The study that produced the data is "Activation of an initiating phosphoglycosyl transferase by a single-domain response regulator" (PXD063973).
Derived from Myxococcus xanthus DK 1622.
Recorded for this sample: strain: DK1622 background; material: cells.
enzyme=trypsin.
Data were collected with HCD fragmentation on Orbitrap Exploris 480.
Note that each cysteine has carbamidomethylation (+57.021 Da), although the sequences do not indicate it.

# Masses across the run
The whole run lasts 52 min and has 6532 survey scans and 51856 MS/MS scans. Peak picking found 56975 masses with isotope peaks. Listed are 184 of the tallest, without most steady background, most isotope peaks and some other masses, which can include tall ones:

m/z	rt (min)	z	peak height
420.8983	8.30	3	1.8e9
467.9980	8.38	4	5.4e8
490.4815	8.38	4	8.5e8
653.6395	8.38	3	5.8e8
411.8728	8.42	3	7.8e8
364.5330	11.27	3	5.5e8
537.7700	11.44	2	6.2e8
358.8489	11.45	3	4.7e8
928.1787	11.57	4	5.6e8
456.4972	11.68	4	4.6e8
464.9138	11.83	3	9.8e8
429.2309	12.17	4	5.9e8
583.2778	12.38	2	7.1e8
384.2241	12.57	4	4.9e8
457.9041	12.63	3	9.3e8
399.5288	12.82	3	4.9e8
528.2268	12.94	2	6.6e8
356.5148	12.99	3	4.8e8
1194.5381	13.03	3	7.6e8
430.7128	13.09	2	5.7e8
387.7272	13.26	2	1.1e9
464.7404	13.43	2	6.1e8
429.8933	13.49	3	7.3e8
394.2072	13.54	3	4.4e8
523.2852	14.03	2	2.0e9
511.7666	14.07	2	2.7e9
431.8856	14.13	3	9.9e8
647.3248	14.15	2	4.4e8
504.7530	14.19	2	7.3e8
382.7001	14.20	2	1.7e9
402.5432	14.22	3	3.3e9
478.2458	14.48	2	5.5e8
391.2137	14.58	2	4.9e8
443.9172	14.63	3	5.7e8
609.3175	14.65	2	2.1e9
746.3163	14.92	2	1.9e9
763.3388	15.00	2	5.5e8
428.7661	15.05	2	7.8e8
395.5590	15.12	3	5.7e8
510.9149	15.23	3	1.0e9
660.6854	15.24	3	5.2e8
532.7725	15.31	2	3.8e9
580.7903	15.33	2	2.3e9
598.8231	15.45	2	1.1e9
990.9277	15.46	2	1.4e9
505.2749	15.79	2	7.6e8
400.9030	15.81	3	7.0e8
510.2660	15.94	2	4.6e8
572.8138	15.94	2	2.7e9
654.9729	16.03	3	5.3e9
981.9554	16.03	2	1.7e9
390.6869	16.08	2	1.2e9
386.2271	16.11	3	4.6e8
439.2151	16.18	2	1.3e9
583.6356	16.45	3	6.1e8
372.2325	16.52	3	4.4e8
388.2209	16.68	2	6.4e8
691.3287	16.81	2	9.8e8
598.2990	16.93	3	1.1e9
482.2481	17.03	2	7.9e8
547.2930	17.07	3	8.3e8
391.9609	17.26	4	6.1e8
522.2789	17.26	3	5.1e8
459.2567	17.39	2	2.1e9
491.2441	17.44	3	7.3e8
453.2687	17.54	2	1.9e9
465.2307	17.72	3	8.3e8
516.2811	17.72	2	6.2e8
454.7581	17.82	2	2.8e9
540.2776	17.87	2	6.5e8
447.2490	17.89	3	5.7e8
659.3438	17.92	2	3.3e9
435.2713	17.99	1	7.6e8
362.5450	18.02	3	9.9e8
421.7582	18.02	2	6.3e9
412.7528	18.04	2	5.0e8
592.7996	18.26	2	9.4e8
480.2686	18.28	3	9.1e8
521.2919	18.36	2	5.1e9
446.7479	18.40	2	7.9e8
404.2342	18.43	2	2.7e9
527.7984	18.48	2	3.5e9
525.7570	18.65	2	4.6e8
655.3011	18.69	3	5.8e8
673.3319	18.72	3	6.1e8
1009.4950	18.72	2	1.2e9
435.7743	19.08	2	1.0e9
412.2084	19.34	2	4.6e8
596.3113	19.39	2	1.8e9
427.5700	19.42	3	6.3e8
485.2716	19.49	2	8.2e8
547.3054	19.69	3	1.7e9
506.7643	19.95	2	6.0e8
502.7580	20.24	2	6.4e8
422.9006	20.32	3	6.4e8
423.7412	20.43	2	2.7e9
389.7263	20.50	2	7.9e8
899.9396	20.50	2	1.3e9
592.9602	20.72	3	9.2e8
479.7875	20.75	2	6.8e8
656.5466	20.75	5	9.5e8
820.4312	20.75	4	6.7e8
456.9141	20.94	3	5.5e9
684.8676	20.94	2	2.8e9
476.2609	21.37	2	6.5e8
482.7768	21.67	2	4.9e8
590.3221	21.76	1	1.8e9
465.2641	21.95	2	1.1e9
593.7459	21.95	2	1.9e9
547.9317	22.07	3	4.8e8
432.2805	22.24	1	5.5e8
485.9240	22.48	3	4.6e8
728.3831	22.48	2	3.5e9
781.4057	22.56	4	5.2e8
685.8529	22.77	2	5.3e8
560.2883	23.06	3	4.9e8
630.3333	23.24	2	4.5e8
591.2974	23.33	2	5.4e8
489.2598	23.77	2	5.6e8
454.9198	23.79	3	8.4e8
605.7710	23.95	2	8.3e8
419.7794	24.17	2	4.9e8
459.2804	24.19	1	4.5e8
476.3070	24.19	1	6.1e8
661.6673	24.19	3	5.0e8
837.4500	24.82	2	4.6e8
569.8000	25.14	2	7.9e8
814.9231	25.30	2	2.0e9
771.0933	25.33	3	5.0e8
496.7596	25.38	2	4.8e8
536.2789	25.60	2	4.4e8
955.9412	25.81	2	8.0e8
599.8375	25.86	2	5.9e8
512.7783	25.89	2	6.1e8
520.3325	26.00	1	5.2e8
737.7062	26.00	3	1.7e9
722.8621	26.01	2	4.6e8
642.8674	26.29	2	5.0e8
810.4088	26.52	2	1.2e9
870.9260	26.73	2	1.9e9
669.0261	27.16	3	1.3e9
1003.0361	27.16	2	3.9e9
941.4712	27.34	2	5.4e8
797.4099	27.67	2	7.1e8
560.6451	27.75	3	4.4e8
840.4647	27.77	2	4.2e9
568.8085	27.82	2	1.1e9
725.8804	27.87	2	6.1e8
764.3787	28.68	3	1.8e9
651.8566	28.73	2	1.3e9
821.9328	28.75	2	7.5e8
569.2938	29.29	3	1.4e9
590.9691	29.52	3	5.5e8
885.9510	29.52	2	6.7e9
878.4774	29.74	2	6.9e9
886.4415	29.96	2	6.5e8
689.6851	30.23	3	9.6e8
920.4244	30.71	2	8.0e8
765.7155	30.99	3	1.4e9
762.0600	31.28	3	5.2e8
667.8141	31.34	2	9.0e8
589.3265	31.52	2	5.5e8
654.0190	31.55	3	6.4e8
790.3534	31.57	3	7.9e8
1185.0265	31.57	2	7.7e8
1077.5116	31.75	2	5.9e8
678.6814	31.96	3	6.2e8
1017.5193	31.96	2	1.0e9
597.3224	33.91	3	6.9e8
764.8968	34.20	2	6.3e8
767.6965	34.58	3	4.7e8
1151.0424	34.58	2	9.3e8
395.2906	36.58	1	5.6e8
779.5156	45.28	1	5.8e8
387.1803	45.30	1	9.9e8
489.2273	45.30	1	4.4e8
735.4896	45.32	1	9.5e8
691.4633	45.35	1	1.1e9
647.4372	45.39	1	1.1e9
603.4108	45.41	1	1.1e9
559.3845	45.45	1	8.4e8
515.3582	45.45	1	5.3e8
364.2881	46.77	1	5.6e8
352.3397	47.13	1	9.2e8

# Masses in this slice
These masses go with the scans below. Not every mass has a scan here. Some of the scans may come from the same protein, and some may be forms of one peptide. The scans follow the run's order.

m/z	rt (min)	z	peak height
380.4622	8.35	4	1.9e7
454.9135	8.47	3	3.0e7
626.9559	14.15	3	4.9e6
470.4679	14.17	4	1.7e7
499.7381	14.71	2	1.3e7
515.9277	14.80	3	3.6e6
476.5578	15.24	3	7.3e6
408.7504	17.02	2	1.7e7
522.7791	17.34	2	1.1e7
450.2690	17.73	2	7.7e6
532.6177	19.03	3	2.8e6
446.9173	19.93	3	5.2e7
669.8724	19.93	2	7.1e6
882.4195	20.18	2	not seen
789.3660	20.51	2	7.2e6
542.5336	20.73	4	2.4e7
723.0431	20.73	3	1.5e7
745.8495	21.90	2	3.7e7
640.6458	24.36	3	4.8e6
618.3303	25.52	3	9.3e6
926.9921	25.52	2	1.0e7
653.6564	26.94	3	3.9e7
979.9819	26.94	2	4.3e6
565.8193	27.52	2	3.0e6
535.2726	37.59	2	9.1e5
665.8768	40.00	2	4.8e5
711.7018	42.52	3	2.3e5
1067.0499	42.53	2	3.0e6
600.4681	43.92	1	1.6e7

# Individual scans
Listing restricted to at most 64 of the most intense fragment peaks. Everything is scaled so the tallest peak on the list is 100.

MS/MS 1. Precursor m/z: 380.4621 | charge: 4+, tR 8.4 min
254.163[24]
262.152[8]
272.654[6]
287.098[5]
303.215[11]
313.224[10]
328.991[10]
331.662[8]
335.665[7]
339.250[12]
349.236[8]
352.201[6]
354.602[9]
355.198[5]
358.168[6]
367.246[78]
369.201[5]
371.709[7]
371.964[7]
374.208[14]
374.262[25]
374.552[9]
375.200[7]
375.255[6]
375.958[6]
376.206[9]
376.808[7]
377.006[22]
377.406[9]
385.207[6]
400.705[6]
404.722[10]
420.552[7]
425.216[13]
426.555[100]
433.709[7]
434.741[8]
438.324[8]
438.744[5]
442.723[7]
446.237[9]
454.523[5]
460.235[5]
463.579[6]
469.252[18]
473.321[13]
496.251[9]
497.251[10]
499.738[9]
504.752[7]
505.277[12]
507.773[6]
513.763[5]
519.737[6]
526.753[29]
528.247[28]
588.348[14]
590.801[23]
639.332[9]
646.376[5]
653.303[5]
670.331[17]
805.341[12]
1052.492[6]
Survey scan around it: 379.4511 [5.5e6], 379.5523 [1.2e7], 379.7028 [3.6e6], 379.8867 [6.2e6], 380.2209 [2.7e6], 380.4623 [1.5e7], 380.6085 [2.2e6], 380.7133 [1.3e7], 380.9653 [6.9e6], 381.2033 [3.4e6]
Interpretation: LKPKDEGYDVAKR
Assignment confidence: 99%
Alternatives: nothing close
Peaks accounted for:
y2	303.215
precursor-18^4+	375.958
y6^2+	376.206
y7^2+	404.722
y11^3+	426.555
y8-18^2+	460.235
y12^3+	469.252
y4	473.321
y9^2+	526.753
y5	588.348
y10^2+	590.801
y11^2+	639.332
y9	1052.492
Another precursor seems to contribute: RPLVGNNVSHANNK/4 at m/z 380.71, with b2 254.163, b3 367.246, y3 375.200, y4 446.237, y6 670.331

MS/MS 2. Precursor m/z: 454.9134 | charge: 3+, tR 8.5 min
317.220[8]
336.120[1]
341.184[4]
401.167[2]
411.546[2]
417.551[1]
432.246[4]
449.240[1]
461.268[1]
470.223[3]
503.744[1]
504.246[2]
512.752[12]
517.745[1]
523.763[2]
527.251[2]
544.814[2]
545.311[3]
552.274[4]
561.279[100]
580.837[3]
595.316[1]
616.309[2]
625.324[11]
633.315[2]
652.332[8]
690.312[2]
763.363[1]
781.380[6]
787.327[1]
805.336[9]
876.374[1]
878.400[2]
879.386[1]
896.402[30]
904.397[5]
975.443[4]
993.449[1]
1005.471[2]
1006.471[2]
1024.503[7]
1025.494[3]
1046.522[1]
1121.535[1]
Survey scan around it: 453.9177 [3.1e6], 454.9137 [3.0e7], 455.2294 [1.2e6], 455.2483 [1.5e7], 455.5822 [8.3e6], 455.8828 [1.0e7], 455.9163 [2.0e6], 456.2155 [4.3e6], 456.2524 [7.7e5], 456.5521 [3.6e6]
Against scan 1, the neutral mass is about 156.10 Da lighter. Moved by the same mass, divided by the ion's charge: scan 1's y4 to 317.220 (y3 here), y5 to 432.246 (y4 here), y9 to 896.402 (y8 here), y10^2+ to 512.752 (y9^2+ here), y11^2+ to 561.279 (y10^2+ here).
Interpretation: LKPKDEGYDVAK
Assignment confidence: 99%
Alternatives: nothing close
Peaks accounted for:
y3	317.220
int GYD	336.120
int PKD	341.184
y4	432.246
precursor-17^3+	449.240
int PKDE	470.223
y9-18^2+	503.744
y9-17^2+	504.246
y9^2+	512.752
b9^2+	523.763
int PKDEG	527.251
y10-18^2+	552.274
y10^2+	561.279
y5	595.316
y11^2+	625.324
y6	652.332
int PKDEGY	690.312
y7-18	763.363
y7	781.380
y8-18	878.400
y8-17	879.386
y8	896.402
y9	1024.503
b9	1046.522
y10	1121.535

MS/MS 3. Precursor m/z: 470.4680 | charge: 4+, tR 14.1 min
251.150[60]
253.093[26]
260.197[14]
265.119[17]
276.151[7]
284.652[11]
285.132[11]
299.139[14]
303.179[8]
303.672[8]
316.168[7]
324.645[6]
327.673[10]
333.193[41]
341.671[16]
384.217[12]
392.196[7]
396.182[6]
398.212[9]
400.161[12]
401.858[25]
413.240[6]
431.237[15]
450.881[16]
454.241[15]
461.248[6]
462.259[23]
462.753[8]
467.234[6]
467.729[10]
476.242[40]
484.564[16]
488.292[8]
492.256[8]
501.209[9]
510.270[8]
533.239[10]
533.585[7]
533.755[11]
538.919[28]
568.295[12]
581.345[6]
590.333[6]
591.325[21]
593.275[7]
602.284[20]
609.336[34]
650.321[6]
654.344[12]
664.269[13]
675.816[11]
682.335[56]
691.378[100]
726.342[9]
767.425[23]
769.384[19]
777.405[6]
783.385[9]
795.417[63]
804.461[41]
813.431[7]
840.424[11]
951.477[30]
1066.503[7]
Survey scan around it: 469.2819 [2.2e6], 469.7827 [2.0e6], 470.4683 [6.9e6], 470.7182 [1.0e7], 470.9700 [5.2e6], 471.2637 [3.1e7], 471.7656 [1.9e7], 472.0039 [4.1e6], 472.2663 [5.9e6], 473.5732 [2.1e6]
Interpretation: TYYTFHDPATNHQQR
Assignment confidence: 99%
Alternatives: nothing close
Peaks accounted for:
b2	265.119
y4^2+	284.652
y2	303.179
y5^2+	341.671
y6^2+	392.196
int FHD	400.161
y10^3+	401.858
y3	431.237
y11^3+	450.881
y8-18^2+	467.234
y8-17^2+	467.729
y8^2+	476.242
y12^3+	484.564
int TFHD	501.209
y9^2+	533.755
y13^3+	538.919
y4	568.295
y14^3+	593.275
y10^2+	602.284
y11^2+	675.816
y5	682.335
y12^2+	726.342
y6	783.385
y8	951.477
y9	1066.503

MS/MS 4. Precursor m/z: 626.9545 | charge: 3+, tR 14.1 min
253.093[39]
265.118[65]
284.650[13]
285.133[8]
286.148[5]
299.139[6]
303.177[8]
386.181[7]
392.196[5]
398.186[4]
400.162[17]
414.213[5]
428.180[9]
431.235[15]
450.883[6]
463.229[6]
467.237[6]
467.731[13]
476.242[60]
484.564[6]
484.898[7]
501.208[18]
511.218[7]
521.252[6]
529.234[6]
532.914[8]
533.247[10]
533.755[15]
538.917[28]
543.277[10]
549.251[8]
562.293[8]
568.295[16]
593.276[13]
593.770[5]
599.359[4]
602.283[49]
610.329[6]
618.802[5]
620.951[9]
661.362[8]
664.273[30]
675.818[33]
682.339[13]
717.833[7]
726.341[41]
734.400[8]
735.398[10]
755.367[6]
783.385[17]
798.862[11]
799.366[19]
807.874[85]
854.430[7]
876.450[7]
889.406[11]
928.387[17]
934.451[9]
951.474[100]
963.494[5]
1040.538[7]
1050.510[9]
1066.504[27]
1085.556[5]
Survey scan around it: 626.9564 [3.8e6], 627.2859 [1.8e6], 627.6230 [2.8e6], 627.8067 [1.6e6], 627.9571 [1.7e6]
The same neutral mass as scan 3, in a different charge state and at about the same time. The peaks in common include that scan's y8^2+, y9, y9^2+, y10^2+, y11^2+, y12^2+, y12^3+ and y13^3+.
Interpretation: TYYTFHDPATNHQQR
Assignment confidence: 99%
Alternatives: nothing close
Peaks accounted for:
int HD	253.093
b2	265.118
y4^2+	284.650
int FH	285.133
y2-17	286.148
y2	303.177
int TFH	386.181
y6^2+	392.196
int FHD	400.162
y3-17	414.213
b3	428.180
y3	431.235
y8-18^2+	467.237
y8-17^2+	467.731
y8^2+	476.242
y12^3+	484.564
y12^3+ M+1	484.898
int TFHD	501.208
b4-18	511.218
b4	529.234
y9^2+	533.755
y13^3+	538.917
y4	568.295
y10-18^2+	593.276
y10-17^2+	593.770
y10^2+	602.283
precursor-18^3+	620.951
y11^2+	675.818
y5	682.339
y12-17^2+	717.833
y12^2+	726.341
y6	783.385
y13-18^2+	798.862
y13-17^2+	799.366
y13^2+	807.874
y7	854.430
y14^2+	889.406
b7	928.387
y8-17	934.451
y8	951.474
y9	1066.504

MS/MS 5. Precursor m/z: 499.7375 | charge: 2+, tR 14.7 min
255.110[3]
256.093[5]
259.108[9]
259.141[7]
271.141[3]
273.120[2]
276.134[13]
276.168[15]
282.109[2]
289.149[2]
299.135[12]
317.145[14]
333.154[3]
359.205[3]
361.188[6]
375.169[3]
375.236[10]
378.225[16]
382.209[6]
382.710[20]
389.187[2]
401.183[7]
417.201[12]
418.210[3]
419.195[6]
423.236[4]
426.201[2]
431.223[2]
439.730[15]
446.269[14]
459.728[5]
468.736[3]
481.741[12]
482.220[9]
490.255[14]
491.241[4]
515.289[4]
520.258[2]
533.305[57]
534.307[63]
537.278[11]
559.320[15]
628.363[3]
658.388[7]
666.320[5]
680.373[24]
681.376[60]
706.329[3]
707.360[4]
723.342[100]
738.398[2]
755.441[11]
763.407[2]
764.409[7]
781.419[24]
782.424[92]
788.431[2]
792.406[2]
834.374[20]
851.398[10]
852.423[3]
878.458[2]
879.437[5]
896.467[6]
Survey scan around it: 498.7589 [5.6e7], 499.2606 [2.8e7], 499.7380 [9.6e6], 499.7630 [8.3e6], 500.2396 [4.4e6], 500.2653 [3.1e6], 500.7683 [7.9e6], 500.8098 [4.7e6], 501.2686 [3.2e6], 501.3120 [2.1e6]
Interpretation: FQGENFTR
Assignment confidence: 99%
Alternatives: nothing close
Peaks accounted for:
b2-17	259.108
y2-17	259.141
b2	276.134
y2	276.168
b3	333.154
y7-18^2+	417.201
y3	423.236
y7^2+	426.201
y4-17	520.258
y4	537.278
y5	666.320
y6	723.342
y7-17	834.374
y7	851.398
Another precursor seems to contribute: TNTFSAVTR/2 at m/z 498.76, with b3 317.145, y3 375.236, y4 446.269, y5 533.305, y6 680.373, y7 781.419

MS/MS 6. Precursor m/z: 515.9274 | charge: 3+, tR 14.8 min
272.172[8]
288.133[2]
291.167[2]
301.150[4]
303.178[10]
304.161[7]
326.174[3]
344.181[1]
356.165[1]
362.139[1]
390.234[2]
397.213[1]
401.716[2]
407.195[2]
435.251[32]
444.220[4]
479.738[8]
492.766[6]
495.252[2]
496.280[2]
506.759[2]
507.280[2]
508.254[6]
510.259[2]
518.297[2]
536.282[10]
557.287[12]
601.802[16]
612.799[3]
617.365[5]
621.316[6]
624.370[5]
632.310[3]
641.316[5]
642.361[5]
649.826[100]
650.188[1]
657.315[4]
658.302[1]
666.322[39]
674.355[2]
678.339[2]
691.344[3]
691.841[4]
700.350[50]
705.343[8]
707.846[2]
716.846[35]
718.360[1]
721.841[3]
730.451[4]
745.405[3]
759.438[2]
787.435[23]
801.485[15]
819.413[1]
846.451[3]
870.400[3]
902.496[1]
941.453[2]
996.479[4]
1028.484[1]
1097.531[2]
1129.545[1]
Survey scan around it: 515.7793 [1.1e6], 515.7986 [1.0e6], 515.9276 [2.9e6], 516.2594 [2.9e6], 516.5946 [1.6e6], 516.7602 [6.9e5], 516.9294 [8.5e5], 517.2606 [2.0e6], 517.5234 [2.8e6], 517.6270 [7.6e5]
Interpretation: ITEMLAPNRSEER
Assignment confidence: 99%
Alternatives: nothing close
Peaks accounted for:
y2	304.161
b3-18	326.174
b3	344.181
int TEM	362.139
y7^2+	444.220
y8^2+	479.738
y9^2+	536.282
b10^2+	557.287
y10^2+	601.802
b11-18^2+	612.799
y11-18^2+	657.315
y11^2+	666.322
y12-18^2+	707.846
y12^2+	716.846
y7-17	870.400
y8-17	941.453

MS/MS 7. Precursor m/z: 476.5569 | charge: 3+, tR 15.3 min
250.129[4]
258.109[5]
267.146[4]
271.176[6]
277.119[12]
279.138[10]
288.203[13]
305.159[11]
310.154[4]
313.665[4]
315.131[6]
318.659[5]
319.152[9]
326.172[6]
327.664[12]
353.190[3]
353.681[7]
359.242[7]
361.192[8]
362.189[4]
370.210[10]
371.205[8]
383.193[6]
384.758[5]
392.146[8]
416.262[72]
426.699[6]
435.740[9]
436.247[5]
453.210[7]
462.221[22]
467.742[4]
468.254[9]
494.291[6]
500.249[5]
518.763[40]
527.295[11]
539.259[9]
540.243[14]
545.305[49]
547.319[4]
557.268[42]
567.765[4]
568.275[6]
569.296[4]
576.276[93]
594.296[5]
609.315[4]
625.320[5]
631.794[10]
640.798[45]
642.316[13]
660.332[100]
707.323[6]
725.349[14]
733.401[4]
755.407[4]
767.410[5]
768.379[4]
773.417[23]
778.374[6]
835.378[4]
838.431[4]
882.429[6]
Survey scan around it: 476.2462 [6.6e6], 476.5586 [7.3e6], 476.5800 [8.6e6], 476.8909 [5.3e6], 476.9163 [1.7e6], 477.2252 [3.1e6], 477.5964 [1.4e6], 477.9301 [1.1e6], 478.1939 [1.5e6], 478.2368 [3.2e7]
Interpretation: FEDLAQDDYRR
Assignment confidence: 99%
Alternatives: nothing close
Peaks accounted for:
b2	277.119
y4^2+	305.159
int AQD	315.131
b3	392.146
y6^2+	426.699
y7^2+	462.221
y8^2+	518.763
y9-17^2+	567.765
y4	609.315
y10-18^2+	631.794
y10^2+	640.798
y6-17	835.378
Another precursor seems to contribute: NKQEGPLDEGALR/3 at m/z 476.25, with y2 288.203, y3 359.242, b3 371.205, y4 416.262, b4 500.249, y5 545.305, b5 557.268, y6 660.332, b7 767.410, y7 773.417, b8 882.429

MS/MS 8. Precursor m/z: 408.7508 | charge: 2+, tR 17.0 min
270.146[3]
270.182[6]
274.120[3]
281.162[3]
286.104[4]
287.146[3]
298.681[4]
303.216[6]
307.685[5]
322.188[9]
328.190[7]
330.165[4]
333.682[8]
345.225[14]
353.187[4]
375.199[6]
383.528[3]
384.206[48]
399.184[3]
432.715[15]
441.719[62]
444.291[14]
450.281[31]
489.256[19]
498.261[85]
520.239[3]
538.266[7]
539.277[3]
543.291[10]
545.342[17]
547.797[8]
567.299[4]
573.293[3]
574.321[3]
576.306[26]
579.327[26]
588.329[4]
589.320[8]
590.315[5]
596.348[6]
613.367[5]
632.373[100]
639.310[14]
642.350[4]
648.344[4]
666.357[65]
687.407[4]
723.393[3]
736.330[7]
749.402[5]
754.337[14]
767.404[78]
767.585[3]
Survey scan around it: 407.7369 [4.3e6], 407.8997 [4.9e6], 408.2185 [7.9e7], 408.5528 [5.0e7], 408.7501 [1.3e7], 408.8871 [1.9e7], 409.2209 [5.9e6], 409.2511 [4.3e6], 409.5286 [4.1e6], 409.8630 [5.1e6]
Interpretation: ALSTVGLR
Assignment confidence: 75%
Alternatives: nothing close
Peaks accounted for:
y6-18^2+	307.685
y3	345.225
y4	444.291
y5	545.342
y6	632.373
Another precursor seems to contribute: AGVIDTSEFRK/3 at m/z 408.22, with y2 303.216, y3 450.281, y4 579.327, y5 666.357, y6 767.404

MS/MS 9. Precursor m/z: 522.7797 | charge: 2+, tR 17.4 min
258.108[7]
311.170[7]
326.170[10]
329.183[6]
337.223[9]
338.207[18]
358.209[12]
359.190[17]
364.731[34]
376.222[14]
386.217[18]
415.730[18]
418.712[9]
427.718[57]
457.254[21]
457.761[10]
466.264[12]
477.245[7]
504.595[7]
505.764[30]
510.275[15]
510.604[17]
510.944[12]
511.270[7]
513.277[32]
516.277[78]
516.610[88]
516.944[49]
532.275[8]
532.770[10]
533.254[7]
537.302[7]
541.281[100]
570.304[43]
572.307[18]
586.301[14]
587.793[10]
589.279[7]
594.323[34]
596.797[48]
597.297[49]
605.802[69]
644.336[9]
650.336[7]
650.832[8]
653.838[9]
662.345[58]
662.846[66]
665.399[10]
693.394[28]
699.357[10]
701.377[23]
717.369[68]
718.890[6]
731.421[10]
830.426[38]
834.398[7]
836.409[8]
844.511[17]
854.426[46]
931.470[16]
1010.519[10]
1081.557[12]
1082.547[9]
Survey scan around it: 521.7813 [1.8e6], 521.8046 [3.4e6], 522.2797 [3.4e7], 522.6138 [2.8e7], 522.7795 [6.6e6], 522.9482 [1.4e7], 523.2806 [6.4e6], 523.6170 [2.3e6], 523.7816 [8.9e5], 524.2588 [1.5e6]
Interpretation: ITEMLAPNR
Assignment confidence: 90%
Alternatives: nothing close
Peaks accounted for:
b3-18	326.170
y3	386.217
y4	457.254
b5-18	570.304
y6	701.377
y7	830.426
y8	931.470

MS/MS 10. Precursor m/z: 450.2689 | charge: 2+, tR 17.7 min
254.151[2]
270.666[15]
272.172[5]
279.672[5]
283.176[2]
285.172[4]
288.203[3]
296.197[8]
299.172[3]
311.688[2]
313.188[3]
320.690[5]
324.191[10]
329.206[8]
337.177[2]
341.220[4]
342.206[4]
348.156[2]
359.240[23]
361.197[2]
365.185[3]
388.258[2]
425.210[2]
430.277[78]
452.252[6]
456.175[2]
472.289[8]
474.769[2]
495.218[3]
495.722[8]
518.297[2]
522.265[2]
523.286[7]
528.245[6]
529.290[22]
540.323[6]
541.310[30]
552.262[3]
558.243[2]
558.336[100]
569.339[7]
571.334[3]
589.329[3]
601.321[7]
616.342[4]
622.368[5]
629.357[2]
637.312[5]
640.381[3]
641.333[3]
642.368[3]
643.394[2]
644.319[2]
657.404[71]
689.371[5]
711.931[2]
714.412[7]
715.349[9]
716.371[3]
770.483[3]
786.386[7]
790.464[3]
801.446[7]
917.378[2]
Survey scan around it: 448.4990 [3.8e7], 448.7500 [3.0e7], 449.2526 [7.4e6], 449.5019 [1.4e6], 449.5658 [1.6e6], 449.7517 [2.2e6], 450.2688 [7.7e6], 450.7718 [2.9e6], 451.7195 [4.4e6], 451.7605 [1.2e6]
Interpretation: ELVQAIAR
Assignment confidence: 90%
Alternatives: nothing close
Peaks accounted for:
y5^2+	279.672
int VQA	299.172
int QAI	313.188
y6-17^2+	320.690
b3-18	324.191
y6^2+	329.206
int LVQ	341.220
b3	342.206
y3	359.240
y4	430.277
b4-18	452.252
b5-18	523.286
y5-17	541.310
y5	558.336
y6-17	640.381
y6	657.404
y7	770.483
Another precursor seems to contribute: LAADPAWR/2 at m/z 450.24, with y2 361.197, y4 529.290, y5 644.319, y6 715.349, y7 786.386

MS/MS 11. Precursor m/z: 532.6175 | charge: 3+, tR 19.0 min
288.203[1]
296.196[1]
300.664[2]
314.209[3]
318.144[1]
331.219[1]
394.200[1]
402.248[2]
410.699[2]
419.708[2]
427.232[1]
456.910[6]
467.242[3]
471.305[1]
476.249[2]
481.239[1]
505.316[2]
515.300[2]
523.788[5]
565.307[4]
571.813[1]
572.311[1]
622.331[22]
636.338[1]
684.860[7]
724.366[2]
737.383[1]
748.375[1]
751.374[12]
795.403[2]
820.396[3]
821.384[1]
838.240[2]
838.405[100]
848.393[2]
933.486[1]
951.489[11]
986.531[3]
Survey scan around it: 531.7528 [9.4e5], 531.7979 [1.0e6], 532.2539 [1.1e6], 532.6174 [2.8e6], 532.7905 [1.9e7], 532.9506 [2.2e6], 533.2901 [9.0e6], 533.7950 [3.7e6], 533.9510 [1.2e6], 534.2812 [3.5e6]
Interpretation: unidentified

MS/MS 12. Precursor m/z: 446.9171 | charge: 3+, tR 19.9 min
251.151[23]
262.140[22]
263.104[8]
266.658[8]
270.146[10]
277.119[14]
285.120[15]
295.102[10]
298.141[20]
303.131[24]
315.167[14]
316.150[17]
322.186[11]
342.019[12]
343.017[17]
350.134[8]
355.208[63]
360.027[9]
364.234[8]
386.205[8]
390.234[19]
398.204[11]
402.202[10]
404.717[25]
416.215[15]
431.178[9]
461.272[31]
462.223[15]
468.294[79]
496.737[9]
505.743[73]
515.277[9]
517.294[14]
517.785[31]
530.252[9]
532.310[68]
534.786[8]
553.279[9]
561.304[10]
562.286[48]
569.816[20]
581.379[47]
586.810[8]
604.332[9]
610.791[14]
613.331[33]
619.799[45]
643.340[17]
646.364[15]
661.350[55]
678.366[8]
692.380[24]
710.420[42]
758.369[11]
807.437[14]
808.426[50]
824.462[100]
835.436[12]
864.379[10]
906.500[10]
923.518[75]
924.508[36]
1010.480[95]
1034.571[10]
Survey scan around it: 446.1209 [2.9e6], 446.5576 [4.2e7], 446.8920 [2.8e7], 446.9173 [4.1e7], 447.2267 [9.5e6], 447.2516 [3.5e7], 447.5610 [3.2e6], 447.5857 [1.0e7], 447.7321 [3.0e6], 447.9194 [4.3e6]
Interpretation: LSSQVNEILHAK
Assignment confidence: 99%
Alternatives: nothing close
Peaks accounted for:
b3-18	270.146
int SSQ-18	285.120
int SSQ	303.131
int SQV	315.167
int LHA	322.186
y3	355.208
int ILH	364.234
b4-18	398.204
b4	416.215
y4	468.294
b5	515.277
y9-18^2+	517.294
y9-17^2+	517.785
b10^2+	561.304
y10^2+	569.816
y5	581.379
y11-18^2+	604.332
y11^2+	613.331
y6	710.420
b7	758.369
y7-17	807.437
y7	824.462
y8-17	906.500
y9-17	1034.571
Another precursor seems to contribute: VDLSDFEAAKDK/3 at m/z 446.56, with y2 262.140, y3 390.234, y4 461.272, y5 532.310, y6 661.350, y7 808.426, y9 1010.480

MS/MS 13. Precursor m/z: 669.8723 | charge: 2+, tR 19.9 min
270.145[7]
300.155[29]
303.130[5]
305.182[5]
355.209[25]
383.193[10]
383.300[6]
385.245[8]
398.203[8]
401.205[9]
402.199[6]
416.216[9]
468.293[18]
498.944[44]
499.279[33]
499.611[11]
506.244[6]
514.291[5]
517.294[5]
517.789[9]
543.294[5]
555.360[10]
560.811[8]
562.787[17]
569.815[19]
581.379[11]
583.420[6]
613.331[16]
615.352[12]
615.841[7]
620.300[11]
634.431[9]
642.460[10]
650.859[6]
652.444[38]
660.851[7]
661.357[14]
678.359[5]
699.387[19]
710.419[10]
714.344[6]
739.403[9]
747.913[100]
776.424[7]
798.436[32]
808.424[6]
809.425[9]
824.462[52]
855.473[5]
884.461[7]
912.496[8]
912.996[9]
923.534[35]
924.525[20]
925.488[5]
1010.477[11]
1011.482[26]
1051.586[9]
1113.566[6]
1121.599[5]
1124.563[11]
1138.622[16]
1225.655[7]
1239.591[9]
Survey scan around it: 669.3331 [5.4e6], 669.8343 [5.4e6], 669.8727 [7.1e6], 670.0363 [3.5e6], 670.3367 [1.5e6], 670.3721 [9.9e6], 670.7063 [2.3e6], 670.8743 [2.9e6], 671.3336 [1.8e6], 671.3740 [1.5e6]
Same neutral mass as scan 12, at another charge and at about the same time. The peaks in common include that scan's b4, y3, y4, y5, y6, y7, y10^2+ and y11^2+.
Interpretation: LSSQVNEILHAK
Assignment confidence: 99%
Alternatives: nothing close
Peaks accounted for:
b3-18	270.145
int SSQ	303.130
y3	355.209
b4-18	398.203
int SSQV	402.199
b4	416.216
y4	468.293
y9-18^2+	517.294
y9-17^2+	517.789
y10-18^2+	560.811
y10^2+	569.815
y5	581.379
y11^2+	613.331
precursor-17^2+	661.357
y6	710.419
y7	824.462
y8	923.534
y9	1051.586
b10	1121.599
y10	1138.622
y11	1225.655

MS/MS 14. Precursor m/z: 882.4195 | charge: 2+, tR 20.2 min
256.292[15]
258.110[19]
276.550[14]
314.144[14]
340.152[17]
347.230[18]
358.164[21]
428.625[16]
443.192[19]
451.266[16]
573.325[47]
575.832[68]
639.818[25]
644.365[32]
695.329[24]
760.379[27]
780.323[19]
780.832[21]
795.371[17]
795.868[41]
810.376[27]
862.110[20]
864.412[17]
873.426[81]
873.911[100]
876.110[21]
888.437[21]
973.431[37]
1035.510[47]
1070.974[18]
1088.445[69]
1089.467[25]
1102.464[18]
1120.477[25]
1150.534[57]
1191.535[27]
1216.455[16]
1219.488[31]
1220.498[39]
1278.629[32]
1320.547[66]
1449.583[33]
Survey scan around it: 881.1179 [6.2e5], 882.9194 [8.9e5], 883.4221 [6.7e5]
Interpretation: EDLQKDFEDAPEVTK
Assignment confidence: 99%
Alternatives: nothing close
Peaks accounted for:
b3-18	340.152
y3	347.230
b3	358.164
y5	573.325
y11^2+	639.818
y6	644.365
y12-17^2+	695.329
y13^2+	760.379
precursor-18^2+	873.426
precursor-17^2+	873.911
y8	888.437
y9	1035.510
b9-18	1102.464
b9	1120.477
y10	1150.534
b10	1191.535
y11	1278.629

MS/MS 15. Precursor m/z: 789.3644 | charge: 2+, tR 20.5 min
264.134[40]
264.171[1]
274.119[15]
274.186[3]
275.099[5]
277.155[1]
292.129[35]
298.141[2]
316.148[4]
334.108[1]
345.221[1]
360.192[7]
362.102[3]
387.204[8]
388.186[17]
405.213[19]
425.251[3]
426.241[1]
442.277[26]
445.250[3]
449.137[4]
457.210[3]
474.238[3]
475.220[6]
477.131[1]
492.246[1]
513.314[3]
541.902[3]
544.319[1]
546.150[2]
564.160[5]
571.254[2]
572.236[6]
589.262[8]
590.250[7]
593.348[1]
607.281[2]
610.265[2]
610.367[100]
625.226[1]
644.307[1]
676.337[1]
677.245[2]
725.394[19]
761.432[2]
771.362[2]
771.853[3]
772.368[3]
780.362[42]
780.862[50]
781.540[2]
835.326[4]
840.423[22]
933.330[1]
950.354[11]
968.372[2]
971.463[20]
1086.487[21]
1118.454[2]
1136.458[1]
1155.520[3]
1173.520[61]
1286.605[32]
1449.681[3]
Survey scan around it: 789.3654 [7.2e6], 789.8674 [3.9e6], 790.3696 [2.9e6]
Interpretation: QYISDMDDPAPAVR
Assignment confidence: 99%
Alternatives: nothing close
Peaks accounted for:
a2	264.134
b2-18	274.119
y2	274.186
int YI	277.155
b2	292.129
int ISD-18	298.141
int ISD	316.148
int SDM	334.108
y3	345.221
int DMD	362.102
b3-18	387.204
b3-17	388.186
b3	405.213
y4-17	425.251
y4	442.277
int SDMD	449.137
b4-18	474.238
b4-17	475.220
int DMDD	477.131
b4	492.246
y5	513.314
b5-18	589.262
b5-17	590.250
y6	610.367
y7	725.394
precursor-18^2+	780.362
precursor-18^2+ M+1	780.862
b7-18	835.326
y8	840.423
b8-18	950.354
b8	968.372
y9	971.463
y10	1086.487
b10-18	1118.454
b10	1136.458
y11-18	1155.520
y11	1173.520
y12	1286.605
y13	1449.681

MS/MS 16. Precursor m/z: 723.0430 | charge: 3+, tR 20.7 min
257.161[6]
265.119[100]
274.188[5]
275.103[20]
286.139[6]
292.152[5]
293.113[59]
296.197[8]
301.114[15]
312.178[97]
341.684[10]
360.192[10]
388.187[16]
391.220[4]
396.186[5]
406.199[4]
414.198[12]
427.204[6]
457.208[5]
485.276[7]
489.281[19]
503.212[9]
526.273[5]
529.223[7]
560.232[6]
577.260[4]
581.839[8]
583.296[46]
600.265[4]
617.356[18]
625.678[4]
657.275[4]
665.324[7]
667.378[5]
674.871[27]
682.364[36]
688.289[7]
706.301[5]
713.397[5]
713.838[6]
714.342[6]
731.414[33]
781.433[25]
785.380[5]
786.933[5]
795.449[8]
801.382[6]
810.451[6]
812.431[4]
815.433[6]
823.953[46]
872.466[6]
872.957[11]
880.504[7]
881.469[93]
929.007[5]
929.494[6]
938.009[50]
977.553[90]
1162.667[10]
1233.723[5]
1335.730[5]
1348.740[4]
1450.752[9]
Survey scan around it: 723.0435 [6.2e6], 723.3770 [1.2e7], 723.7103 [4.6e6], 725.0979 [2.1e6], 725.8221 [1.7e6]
Interpretation: EYIDGQLDAGKPVVVGVDHR
Assignment confidence: 99%
Alternatives: nothing close
Peaks accounted for:
int AGK	257.161
a2	265.119
b2-18	275.103
int IDG	286.139
y5^2+	292.152
b2	293.113
int PVV	296.197
int DGQ	301.114
y2	312.178
y6^2+	341.684
b3-18	388.187
y7^2+	391.220
b3	406.199
int IDGQ	414.198
y3	427.204
y9^2+	489.281
b4-18	503.212
y4	526.273
b5-18	560.232
y11^2+	581.839
y5	583.296
y12^2+	617.356
y18^3+	625.678
y13^2+	674.871
y6	682.364
b6-18	688.289
b6	706.301
y14^2+	731.414
y7	781.433
y15-17^2+	786.933
y15^2+	795.449
b7-18	801.382
b16-18^2+	812.431
y16-17^2+	815.433
y16^2+	823.953
y17-18^2+	872.466
y17-17^2+	872.957
y8	880.504
y17^2+	881.469
y18-18^2+	929.007
y18-17^2+	929.494
y18^2+	938.009
y9	977.553
y11	1162.667
y13	1348.740

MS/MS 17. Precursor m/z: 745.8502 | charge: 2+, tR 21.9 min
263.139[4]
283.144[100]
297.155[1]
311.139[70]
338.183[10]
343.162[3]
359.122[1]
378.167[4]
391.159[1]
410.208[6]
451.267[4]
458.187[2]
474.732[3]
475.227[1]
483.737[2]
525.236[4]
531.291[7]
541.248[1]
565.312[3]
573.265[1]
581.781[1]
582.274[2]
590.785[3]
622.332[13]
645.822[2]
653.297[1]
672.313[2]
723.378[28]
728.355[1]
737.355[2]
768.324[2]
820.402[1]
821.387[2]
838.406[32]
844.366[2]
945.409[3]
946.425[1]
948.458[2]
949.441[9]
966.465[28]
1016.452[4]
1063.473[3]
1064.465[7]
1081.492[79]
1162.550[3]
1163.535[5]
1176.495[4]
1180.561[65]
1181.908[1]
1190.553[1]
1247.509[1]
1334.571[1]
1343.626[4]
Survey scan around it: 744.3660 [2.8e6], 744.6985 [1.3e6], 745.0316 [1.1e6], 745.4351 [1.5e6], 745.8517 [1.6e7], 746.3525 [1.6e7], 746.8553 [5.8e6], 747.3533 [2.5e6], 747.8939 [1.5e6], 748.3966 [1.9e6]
Interpretation: FYVDQDTGNLYR
Assignment confidence: 99%
Alternatives: nothing close
Peaks accounted for:
int YV	263.139
a2	283.144
b2	311.139
y2	338.183
int VDQ	343.162
int DQD	359.122
int YVD	378.167
b3	410.208
y3	451.267
int VDQD	458.187
y8-18^2+	474.732
y8-17^2+	475.227
y8^2+	483.737
b4	525.236
y9^2+	541.248
y4	565.312
y10-18^2+	581.781
y10-17^2+	582.274
y10^2+	590.785
y5	622.332
b5	653.297
y11^2+	672.313
y6	723.378
b6	768.324
y7-18	820.402
y7-17	821.387
y7	838.406
y8-18	948.458
y8-17	949.441
y8	966.465
y9-18	1063.473
y9-17	1064.465
y9	1081.492
y10-18	1162.550
y10-17	1163.535
y10	1180.561
y11	1343.626

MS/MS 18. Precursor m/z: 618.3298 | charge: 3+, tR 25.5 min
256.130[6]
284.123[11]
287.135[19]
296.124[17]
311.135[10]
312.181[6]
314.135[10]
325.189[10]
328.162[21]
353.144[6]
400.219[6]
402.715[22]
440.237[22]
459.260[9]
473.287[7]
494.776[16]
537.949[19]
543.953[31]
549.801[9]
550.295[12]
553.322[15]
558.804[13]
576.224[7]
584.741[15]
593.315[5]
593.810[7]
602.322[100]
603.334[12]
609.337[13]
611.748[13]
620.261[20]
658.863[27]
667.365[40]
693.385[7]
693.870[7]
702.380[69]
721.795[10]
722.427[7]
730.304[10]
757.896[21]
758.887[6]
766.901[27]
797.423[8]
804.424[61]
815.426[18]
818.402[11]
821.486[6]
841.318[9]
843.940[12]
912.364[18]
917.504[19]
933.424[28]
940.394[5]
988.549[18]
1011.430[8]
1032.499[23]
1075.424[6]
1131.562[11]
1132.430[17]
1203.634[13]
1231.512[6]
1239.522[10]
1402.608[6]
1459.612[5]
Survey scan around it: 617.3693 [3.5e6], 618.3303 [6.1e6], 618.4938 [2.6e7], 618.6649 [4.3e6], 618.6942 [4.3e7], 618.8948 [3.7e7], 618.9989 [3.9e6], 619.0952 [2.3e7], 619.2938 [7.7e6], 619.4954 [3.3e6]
Interpretation: AAAAPQVLVVDDTEQVAR
Assignment confidence: 90%
Alternatives: nothing close
Peaks accounted for:
y4	473.287
y5	602.322
b7	609.337
b8	722.427
y7	818.402
b9	821.486
y8	933.424
y9	1032.499
y10	1131.562
Another precursor seems to contribute: NNVNCTAHAGEAYGPESISQAIHNLGAHR/5 at m/z 618.49, with y2 312.181, b3 328.162, y4 440.237, y5 553.322, y6 667.365, y7 804.424, y8 917.504, y9 988.549, y11 1203.634, b12 1239.522, b14 1459.612

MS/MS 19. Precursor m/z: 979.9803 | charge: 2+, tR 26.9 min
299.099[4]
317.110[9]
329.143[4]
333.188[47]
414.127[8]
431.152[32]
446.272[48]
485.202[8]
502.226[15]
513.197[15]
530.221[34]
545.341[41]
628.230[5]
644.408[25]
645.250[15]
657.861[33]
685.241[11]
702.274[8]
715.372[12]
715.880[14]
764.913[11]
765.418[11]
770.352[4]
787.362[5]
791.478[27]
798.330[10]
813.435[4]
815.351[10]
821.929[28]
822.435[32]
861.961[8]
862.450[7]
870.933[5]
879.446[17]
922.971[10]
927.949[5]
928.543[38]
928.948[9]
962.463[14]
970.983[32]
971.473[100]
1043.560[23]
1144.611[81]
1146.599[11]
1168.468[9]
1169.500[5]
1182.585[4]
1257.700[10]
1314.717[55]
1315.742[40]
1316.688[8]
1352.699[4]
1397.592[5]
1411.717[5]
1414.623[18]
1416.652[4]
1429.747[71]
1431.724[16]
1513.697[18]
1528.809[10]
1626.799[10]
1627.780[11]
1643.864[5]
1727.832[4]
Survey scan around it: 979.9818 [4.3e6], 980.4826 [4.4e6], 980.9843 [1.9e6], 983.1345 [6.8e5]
Interpretation: NSDNVDGITDHFVVITGR
Assignment confidence: 99%
Alternatives: nothing close
Peaks accounted for:
b3-18	299.099
b3	317.110
int DNV	329.143
y3	333.188
b4-17	414.127
b4	431.152
y4	446.272
a5	502.226
b5-17	513.197
b5	530.221
y5	545.341
b6-17	628.230
y6	644.408
b6	645.250
y12^2+	657.861
b7-17	685.241
b7	702.274
y13^2+	715.372
y13^2+ M+1	715.880
y14^2+	764.913
y14^2+ M+1	765.418
a8	787.362
y7	791.478
b8-17	798.330
b8	815.351
y15^2+	821.929
y15^2+ M+1	822.435
y16-17^2+	870.933
y16^2+	879.446
y17^2+	922.971
y8	928.543
precursor-18^2+	970.983
precursor-17^2+	971.473
y9	1043.560
y10	1144.611
b11	1168.468
y11	1257.700
y12	1314.717
b13-17	1397.592
y13-18	1411.717
b13	1414.623
y13	1429.747
b14	1513.697
y14	1528.809
b15	1626.799
b16	1727.832

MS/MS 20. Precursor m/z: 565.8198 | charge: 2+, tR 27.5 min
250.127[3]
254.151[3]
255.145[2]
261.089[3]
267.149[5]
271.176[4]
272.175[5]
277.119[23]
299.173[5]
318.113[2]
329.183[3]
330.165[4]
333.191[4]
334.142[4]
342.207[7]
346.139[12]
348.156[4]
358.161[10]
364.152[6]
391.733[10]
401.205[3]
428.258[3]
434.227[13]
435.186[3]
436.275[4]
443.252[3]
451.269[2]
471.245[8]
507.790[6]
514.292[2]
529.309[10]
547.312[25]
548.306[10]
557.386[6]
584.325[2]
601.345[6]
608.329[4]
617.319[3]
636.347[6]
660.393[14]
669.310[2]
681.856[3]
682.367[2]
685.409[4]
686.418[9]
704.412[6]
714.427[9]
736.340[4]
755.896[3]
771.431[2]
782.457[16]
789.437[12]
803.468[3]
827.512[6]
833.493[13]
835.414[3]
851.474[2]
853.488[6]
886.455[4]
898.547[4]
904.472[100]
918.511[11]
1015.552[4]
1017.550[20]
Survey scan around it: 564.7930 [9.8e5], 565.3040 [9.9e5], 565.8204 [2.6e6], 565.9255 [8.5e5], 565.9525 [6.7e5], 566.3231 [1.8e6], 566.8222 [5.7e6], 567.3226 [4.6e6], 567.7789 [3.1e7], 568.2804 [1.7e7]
Interpretation: LLDEILSEAK
Assignment confidence: 99%
Alternatives: nothing close
Peaks accounted for:
y3-18	329.183
y3-17	330.165
b3	342.207
int LDE	358.161
int LSEA	401.205
y4	434.227
a4	443.252
b4	471.245
y5	547.312
b5	584.325
y6	660.393
y7-18	771.431
y7	789.437
y8-18	886.455
y8	904.472
y9	1017.550

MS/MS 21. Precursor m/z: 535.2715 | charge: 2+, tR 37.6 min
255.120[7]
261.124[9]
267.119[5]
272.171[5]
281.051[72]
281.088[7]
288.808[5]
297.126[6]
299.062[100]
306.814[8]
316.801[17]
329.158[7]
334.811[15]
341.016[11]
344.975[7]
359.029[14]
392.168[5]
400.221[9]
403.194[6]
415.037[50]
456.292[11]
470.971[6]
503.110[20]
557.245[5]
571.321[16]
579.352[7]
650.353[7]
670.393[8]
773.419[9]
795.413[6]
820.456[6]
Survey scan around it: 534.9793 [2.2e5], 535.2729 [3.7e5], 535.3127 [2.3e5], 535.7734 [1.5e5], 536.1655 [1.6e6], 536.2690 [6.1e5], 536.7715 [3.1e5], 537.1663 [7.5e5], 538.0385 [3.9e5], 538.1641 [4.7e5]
Interpretation: LGTQLPYMF
Assignment confidence: 65%
Alternatives: nothing close
Peaks accounted for:
y2	297.126
b4	400.221
y4	557.245
b7	773.419

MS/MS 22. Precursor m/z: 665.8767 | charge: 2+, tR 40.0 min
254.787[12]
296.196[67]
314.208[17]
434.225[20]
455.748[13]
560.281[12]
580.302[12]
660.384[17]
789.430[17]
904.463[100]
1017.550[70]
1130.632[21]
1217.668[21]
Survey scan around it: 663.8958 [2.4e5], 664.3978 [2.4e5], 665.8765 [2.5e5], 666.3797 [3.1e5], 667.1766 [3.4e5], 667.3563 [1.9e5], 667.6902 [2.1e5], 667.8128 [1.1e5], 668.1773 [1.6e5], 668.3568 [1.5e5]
Compared with scan 20, this peptide measures about 200.11 Da heavier. Shared peaks include scan 20's y4, y7, y8 and y9.
Interpretation: LSLLDEILSEAK
Assignment confidence: 99%
Alternatives: nothing close
Peaks accounted for:
b3-18	296.196
b3	314.208
y4	434.225
y7	789.430
y8	904.463
y9	1017.550
y10	1130.632
y11	1217.668

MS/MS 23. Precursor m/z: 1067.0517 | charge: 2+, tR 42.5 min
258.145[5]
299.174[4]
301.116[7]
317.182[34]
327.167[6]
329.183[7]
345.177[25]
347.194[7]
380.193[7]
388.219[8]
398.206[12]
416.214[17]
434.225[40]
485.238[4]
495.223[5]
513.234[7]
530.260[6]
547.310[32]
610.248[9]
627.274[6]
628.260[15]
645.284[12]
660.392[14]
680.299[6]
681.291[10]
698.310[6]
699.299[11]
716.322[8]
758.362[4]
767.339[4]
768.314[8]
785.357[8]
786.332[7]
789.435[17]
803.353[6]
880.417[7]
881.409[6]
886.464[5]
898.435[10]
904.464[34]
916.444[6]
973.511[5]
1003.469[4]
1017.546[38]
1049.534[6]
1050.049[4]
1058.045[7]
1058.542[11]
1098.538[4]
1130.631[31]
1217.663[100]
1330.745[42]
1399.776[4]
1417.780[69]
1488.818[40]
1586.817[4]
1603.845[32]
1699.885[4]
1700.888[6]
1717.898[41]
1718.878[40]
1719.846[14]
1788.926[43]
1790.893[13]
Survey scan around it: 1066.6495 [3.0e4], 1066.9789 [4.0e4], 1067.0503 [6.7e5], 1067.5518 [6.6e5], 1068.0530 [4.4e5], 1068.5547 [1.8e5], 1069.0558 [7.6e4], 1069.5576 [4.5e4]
Relative to scan 22, the neutral mass is about 802.35 Da heavier. Recurring here: that scan's y4, y7, y8, y9, y10 and y11.
Interpretation: STGVANDASLSLLDEILSEAK
Assignment confidence: 99%
Alternatives: nothing close
Peaks accounted for:
int TGV	258.145
int AND	301.116
a4	317.182
b4-18	327.167
y3-18	329.183
b4	345.177
y3	347.194
a5	388.219
b5-18	398.206
b5	416.214
y4	434.225
b6-17	513.234
b6	530.260
y5	547.310
b7-18	627.274
b7-17	628.260
b7	645.284
y6	660.392
b8-18	698.310
b8-17	699.299
b8	716.322
b9-17	786.332
y7	789.435
b9	803.353
b10-18	898.435
y8	904.464
b10	916.444
b11	1003.469
y9	1017.546
precursor-18^2+	1058.045
precursor-17^2+	1058.542
b12-18	1098.538
y10	1130.631
y11	1217.663
y12	1330.745
y13-18	1399.776
y13	1417.780
y14	1488.818
y15	1603.845
b17	1699.885
b17 M+1	1700.888
y16	1717.898
y17	1788.926

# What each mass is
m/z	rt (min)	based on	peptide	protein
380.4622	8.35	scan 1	LKPKDEGYDVAKR	Type VI secretion protein (Q1D304)
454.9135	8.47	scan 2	LKPKDEGYDVAK	Type VI secretion protein (Q1D304)
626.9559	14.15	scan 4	TYYTFHDPATNHQQR	LysM domain protein (Q1DEU1)
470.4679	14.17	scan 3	TYYTFHDPATNHQQR	LysM domain protein (Q1DEU1)
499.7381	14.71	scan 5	FQGENFTR	Oxidoreductase, aldo/keto reductase family (Q1DFJ0)
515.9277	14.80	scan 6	ITEMLAPNRSEER	Type VI secretion protein (Q1D304)
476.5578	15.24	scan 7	FEDLAQDDYRR	Oxidoreductase, aldo/keto reductase family (Q1DFJ0)
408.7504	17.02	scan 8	ALSTVGLR (uncertain)	Response regulator (Q1DF43), if the peptide is right
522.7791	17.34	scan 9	ITEMLAPNR	Type VI secretion protein (Q1D304)
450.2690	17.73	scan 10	ELVQAIAR	Response regulator (Q1DF43)
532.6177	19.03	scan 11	unassigned	-
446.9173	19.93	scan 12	LSSQVNEILHAK	Type VI secretion protein (Q1D304)
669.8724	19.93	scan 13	LSSQVNEILHAK	Type VI secretion protein (Q1D304)
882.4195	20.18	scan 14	EDLQKDFEDAPEVTK	Type VI secretion protein (Q1D304)
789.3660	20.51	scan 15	QYISDMDDPAPAVR	Type VI secretion protein (Q1D304)
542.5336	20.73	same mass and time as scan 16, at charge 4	EYIDGQLDAGKPVVVGVDHR	LysM domain protein (Q1DEU1)
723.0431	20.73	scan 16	EYIDGQLDAGKPVVVGVDHR	LysM domain protein (Q1DEU1)
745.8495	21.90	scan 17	FYVDQDTGNLYR	LysM domain protein (Q1DEU1)
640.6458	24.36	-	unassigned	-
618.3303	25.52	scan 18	AAAAPQVLVVDDTEQVAR	Response regulator (Q1DF43)
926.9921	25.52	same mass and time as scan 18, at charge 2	AAAAPQVLVVDDTEQVAR	Response regulator (Q1DF43)
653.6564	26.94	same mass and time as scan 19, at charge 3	NSDNVDGITDHFVVITGR	LysM domain protein (Q1DEU1)
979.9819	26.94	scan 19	NSDNVDGITDHFVVITGR	LysM domain protein (Q1DEU1)
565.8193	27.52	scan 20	LLDEILSEAK	Type VI secretion protein (Q1D304)
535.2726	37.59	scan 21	LGTQLPYMF (uncertain)	Type VI secretion protein (Q1D304), if the peptide is right
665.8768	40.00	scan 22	LSLLDEILSEAK	Type VI secretion protein (Q1D304)
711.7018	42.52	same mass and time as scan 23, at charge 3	STGVANDASLSLLDEILSEAK	Type VI secretion protein (Q1D304)
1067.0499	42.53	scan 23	STGVANDASLSLLDEILSEAK	Type VI secretion protein (Q1D304)
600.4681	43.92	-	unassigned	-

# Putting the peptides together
- Scans 1, 2, 6, 9, 12, 13, 14, 15, 20, 22 and 23: 10 peptides of Type VI secretion protein (MXAN_4808, Q1D304). These scans cover residues 10-43, 49-61, 78-89, 124-138 and 431-444 of its 494 residues. Scan 21 may belong here too.
- Scans 3, 4, 16, 17 and 19: 4 peptides of LysM domain protein (MXAN_0563, Q1DEU1). These scans cover residues 434-453, 457-474, 482-496 and 506-517 of its 539 residues.
- Scans 5 and 7: 2 peptides of Oxidoreductase, aldo/keto reductase family (MXAN_0303, Q1DFJ0). These scans cover residues 218-228 and 233-240 of its 336 residues.
- Scans 10 and 18: 2 peptides of Response regulator (MXAN_0460, Q1DF43). These scans cover residues 124-141 and 234-241 of its 255 residues. Scan 8 may belong here too.